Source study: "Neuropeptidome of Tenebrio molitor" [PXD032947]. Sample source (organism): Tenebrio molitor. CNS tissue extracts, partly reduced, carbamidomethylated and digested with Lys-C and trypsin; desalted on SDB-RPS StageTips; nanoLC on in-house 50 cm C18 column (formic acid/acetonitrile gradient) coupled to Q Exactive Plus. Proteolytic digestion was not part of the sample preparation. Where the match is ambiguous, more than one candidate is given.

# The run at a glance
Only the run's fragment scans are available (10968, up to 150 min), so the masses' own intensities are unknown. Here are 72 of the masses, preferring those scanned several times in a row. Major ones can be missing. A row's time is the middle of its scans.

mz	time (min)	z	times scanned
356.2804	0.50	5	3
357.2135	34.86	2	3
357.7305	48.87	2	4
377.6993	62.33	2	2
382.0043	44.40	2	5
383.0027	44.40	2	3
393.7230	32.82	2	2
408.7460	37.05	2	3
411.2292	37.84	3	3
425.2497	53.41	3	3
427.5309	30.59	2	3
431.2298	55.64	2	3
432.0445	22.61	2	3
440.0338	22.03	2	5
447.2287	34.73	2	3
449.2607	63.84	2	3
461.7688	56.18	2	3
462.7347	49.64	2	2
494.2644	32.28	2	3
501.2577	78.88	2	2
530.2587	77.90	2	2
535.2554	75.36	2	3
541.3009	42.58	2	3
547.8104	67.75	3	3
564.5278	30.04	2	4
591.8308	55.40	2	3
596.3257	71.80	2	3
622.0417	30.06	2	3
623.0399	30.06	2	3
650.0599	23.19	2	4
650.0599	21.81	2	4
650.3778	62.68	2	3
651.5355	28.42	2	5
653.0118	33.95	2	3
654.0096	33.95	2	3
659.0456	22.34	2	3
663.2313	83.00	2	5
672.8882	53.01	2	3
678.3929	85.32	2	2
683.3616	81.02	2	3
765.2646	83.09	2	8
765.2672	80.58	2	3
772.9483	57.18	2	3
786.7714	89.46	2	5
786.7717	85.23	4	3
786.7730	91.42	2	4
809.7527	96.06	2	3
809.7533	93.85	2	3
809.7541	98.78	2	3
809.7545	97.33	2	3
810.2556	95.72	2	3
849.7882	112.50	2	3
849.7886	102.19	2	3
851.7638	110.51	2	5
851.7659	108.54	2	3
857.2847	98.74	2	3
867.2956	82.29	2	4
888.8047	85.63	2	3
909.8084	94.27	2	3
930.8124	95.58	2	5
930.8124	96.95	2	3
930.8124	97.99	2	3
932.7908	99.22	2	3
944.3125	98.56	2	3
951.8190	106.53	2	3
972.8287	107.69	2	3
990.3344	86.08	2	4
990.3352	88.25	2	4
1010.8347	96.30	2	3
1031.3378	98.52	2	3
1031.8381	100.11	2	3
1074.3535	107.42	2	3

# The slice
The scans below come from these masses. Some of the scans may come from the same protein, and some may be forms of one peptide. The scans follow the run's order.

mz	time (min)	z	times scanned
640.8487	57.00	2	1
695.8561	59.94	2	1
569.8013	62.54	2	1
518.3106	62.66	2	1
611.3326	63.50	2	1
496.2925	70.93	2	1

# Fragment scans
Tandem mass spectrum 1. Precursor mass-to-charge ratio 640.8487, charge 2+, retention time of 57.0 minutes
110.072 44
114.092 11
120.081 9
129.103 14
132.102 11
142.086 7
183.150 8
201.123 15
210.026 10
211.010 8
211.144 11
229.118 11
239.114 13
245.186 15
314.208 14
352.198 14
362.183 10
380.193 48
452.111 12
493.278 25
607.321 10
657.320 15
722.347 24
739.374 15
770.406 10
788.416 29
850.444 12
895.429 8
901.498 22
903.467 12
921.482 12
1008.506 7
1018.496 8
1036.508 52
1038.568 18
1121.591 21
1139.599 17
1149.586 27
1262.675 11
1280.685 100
Call: (ac)-VTHINDKADLL
Assignment confidence: confident, 99%
From: Thioredoxin (A0A678NWD1)
What each peak is:
110.072 44 immonium H
114.092 11 a1
120.081 9 unassigned
129.103 14 unassigned
132.102 11 y1
142.086 7 b1
183.150 8 unassigned
201.123 15 internal DL-CO
210.026 10 unassigned
211.010 8 unassigned
211.144 11 unassigned
229.118 11 internal DL
239.114 13 internal TH
245.186 15 y2
314.208 14 unassigned
352.198 14 a3
362.183 10 b3-H2O
380.193 48 b3
452.111 12 unassigned
493.278 25 b4
607.321 10 b5
657.320 15 unassigned
722.347 24 b6
739.374 15 unassigned
770.406 10 y7-H2O
788.416 29 y7
850.444 12 b7
895.429 8 unassigned
901.498 22 y8
903.467 12 b8-H2O
921.482 12 b8
1008.506 7 a9
1018.496 8 b9-H2O
1036.508 52 b9
1038.568 18 y9
1121.591 21 y10-H2O
1139.599 17 y10
1149.586 27 b10
1262.675 11 unassigned
1280.685 100 prec

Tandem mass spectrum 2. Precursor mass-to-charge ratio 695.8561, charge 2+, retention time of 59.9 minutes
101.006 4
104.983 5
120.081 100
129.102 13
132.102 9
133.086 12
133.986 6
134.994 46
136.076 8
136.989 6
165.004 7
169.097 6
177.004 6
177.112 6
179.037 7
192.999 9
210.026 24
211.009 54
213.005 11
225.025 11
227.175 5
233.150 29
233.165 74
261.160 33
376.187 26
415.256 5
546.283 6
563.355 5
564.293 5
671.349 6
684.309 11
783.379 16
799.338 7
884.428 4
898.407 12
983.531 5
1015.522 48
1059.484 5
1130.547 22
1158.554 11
Call: FLDPQTGHYVTL
Assignment confidence: fairly confident, 90%
From: Uncharacterized protein (GEV33_013142, A0A8J6L2X0)
What each peak is:
101.006 4 unassigned
104.983 5 unassigned
120.081 100 immonium F
129.102 13 unassigned
132.102 9 y1
133.086 12 unassigned
133.986 6 unassigned
134.994 46 unassigned
136.076 8 immonium Y
136.989 6 unassigned
165.004 7 unassigned
169.097 6 unassigned
177.004 6 unassigned
177.112 6 unassigned
179.037 7 unassigned
192.999 9 unassigned
210.026 24 unassigned
211.009 54 unassigned
213.005 11 unassigned
225.025 11 unassigned
227.175 5 unassigned
233.150 29 y2
233.165 74 a2
261.160 33 b2
376.187 26 b3
415.256 5 unassigned
546.283 6 unassigned
563.355 5 unassigned
564.293 5 unassigned
671.349 6 y6-H2O
684.309 11 internal PQTGHY
783.379 16 unassigned
799.338 7 unassigned
884.428 4 unassigned
898.407 12 unassigned
983.531 5 unassigned
1015.522 48 y9
1059.484 5 b9
1130.547 22 y10
1158.554 11 b10

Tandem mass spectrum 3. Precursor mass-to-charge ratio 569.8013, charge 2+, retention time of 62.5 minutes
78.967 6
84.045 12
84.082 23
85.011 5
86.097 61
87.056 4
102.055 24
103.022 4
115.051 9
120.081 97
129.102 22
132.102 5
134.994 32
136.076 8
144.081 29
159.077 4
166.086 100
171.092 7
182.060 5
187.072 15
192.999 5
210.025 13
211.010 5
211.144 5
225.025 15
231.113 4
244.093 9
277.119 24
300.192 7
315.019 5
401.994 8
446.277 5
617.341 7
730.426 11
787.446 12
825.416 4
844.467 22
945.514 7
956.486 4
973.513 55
Call: KLGFGNLGGEF
Assignment confidence: confident, 99%
From: Uncharacterized protein (GEV33_009407, A0A8J6L8A5)
What each peak is:
78.967 6 unassigned
84.045 12 immonium E-H2O
84.082 23 immonium K-NH3
85.011 5 unassigned
86.097 61 immonium L/I
87.056 4 immonium N
102.055 24 immonium E
103.022 4 unassigned
115.051 9 internal GG
120.081 97 immonium F
129.102 22 unassigned
132.102 5 unassigned
134.994 32 unassigned
136.076 8 unassigned
144.081 29 unassigned
159.077 4 internal GE-CO
166.086 100 y1
171.092 7 unassigned
182.060 5 unassigned
187.072 15 internal GE
192.999 5 unassigned
210.025 13 unassigned
211.010 5 unassigned
211.144 5 unassigned
225.025 15 unassigned
231.113 4 unassigned
244.093 9 internal GGE
277.119 24 y2-H2O
300.192 7 unassigned
315.019 5 unassigned
401.994 8 unassigned
446.277 5 b4
617.341 7 b6
730.426 11 b7
787.446 12 b8
825.416 4 unassigned
844.467 22 b9
945.514 7 a10
956.486 4 b10-NH3
973.513 55 b10

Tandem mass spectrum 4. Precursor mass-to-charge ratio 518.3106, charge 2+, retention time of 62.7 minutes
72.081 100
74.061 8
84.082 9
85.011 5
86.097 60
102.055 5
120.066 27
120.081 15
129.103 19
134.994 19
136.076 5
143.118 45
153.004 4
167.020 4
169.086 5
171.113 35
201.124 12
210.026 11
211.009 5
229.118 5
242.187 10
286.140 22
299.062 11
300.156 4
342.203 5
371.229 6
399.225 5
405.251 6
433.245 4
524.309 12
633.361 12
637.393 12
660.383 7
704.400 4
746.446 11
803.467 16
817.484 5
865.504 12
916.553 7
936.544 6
Call: VADIIKYIT
Assignment confidence: confident, 99%
From: ADP-ribosylhydrolase ARH3 (GEV33_000891, A0A8J6LH81)
What each peak is:
72.081 100 immonium V
74.061 8 immonium T
84.082 9 immonium K-NH3
85.011 5 unassigned
86.097 60 immonium L/I
102.055 5 y1-H2O
120.066 27 y1
120.081 15 unassigned
129.103 19 unassigned
134.994 19 unassigned
136.076 5 immonium Y
143.118 45 a2
153.004 4 unassigned
167.020 4 unassigned
169.086 5 unassigned
171.113 35 b2
201.124 12 internal DI-CO
210.026 11 unassigned
211.009 5 unassigned
229.118 5 internal DI
242.187 10 internal IK
286.140 22 b3
299.062 11 unassigned
300.156 4 internal ADI
342.203 5 internal DII
371.229 6 a4
399.225 5 b4
405.251 6 internal IKY
433.245 4 unassigned
524.309 12 y4
633.361 12 unassigned
637.393 12 y5
660.383 7 unassigned
704.400 4 unassigned
746.446 11 unassigned
803.467 16 b7
817.484 5 unassigned
865.504 12 y7
916.553 7 b8
936.544 6 y8

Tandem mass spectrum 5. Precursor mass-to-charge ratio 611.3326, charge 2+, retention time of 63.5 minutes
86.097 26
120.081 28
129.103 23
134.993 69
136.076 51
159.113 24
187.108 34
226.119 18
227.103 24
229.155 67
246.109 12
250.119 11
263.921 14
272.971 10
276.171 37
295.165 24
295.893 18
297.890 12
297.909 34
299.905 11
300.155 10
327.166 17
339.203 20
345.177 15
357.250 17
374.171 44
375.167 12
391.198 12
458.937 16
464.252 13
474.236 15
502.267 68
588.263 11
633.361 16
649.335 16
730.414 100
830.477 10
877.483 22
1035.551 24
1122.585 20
Call: VSGTFPEFKPL
Assignment confidence: confident, 99%
From: Uncharacterized protein (GEV33_009742, A0A8J6HG73)
What each peak is:
86.097 26 immonium L/I
120.081 28 immonium F
129.103 23 unassigned
134.993 69 unassigned
136.076 51 unassigned
159.113 24 a2
187.108 34 b2
226.119 18 b3-H2O
227.103 24 internal PE
229.155 67 y2
246.109 12 internal SGT
250.119 11 unassigned
263.921 14 unassigned
272.971 10 unassigned
276.171 37 internal FK
295.165 24 unassigned
295.893 18 unassigned
297.890 12 unassigned
297.909 34 unassigned
299.905 11 unassigned
300.155 10 unassigned
327.166 17 b4-H2O
339.203 20 unassigned
345.177 15 b4
357.250 17 y3
374.171 44 internal FPE
375.167 12 unassigned
391.198 12 unassigned
458.937 16 unassigned
464.252 13 unassigned
474.236 15 b5-H2O
502.267 68 internal PEFK
588.263 11 unassigned
633.361 16 y5
649.335 16 unassigned
730.414 100 y6
830.477 10 unassigned
877.483 22 y7
1035.551 24 y9
1122.585 20 y10

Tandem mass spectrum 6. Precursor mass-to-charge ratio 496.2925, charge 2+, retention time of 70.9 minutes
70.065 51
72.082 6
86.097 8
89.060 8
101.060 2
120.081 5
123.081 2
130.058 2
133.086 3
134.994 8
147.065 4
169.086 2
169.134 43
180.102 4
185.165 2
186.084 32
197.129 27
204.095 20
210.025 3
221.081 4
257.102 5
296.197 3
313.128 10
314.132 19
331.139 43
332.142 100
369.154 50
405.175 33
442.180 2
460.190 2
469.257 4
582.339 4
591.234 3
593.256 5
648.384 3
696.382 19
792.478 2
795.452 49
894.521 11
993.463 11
Call: PVVNIFRF
Assignment confidence: confident, 99%
From: Succinate-semialdehyde dehydrogenase, mitochondrial (GEV33_004944, A0A8J6HNR8)
What each peak is:
70.065 51 immonium P
72.082 6 immonium V
86.097 8 immonium L/I
89.060 8 unassigned
101.060 2 unassigned
120.081 5 immonium F
123.081 2 unassigned
130.058 2 unassigned
133.086 3 unassigned
134.994 8 unassigned
147.065 4 unassigned
169.086 2 unassigned
169.134 43 a2
180.102 4 unassigned
185.165 2 unassigned
186.084 32 unassigned
197.129 27 b2
204.095 20 unassigned
210.025 3 unassigned
221.081 4 unassigned
257.102 5 unassigned
296.197 3 b3
313.128 10 unassigned
314.132 19 unassigned
331.139 43 unassigned
332.142 100 unassigned
369.154 50 unassigned
405.175 33 unassigned
442.180 2 unassigned
460.190 2 unassigned
469.257 4 y3
582.339 4 y4
591.234 3 unassigned
593.256 5 unassigned
648.384 3 unassigned
696.382 19 y5
792.478 2 unassigned
795.452 49 y6
894.521 11 y7
993.463 11 unassigned

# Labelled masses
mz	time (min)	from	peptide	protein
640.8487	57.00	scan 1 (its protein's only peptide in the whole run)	(ac)-VTHINDKADLL	Thioredoxin (A0A678NWD1) (rests on one peptide)
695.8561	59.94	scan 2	FLDPQTGHYVTL	Uncharacterized protein (A0A8J6L2X0)
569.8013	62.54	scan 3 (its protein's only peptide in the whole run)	KLGFGNLGGEF	Uncharacterized protein (A0A8J6L8A5) (rests on one peptide)
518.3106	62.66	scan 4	VADIIKYIT	ADP-ribosylhydrolase ARH3 (A0A8J6LH81)
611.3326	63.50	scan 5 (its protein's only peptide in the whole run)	VSGTFPEFKPL	Uncharacterized protein (A0A8J6HG73) (rests on one peptide)
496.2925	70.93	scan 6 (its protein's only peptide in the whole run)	PVVNIFRF	Succinate-semialdehyde dehydrogenase, mitochondrial (A0A8J6HNR8) (rests on one peptide)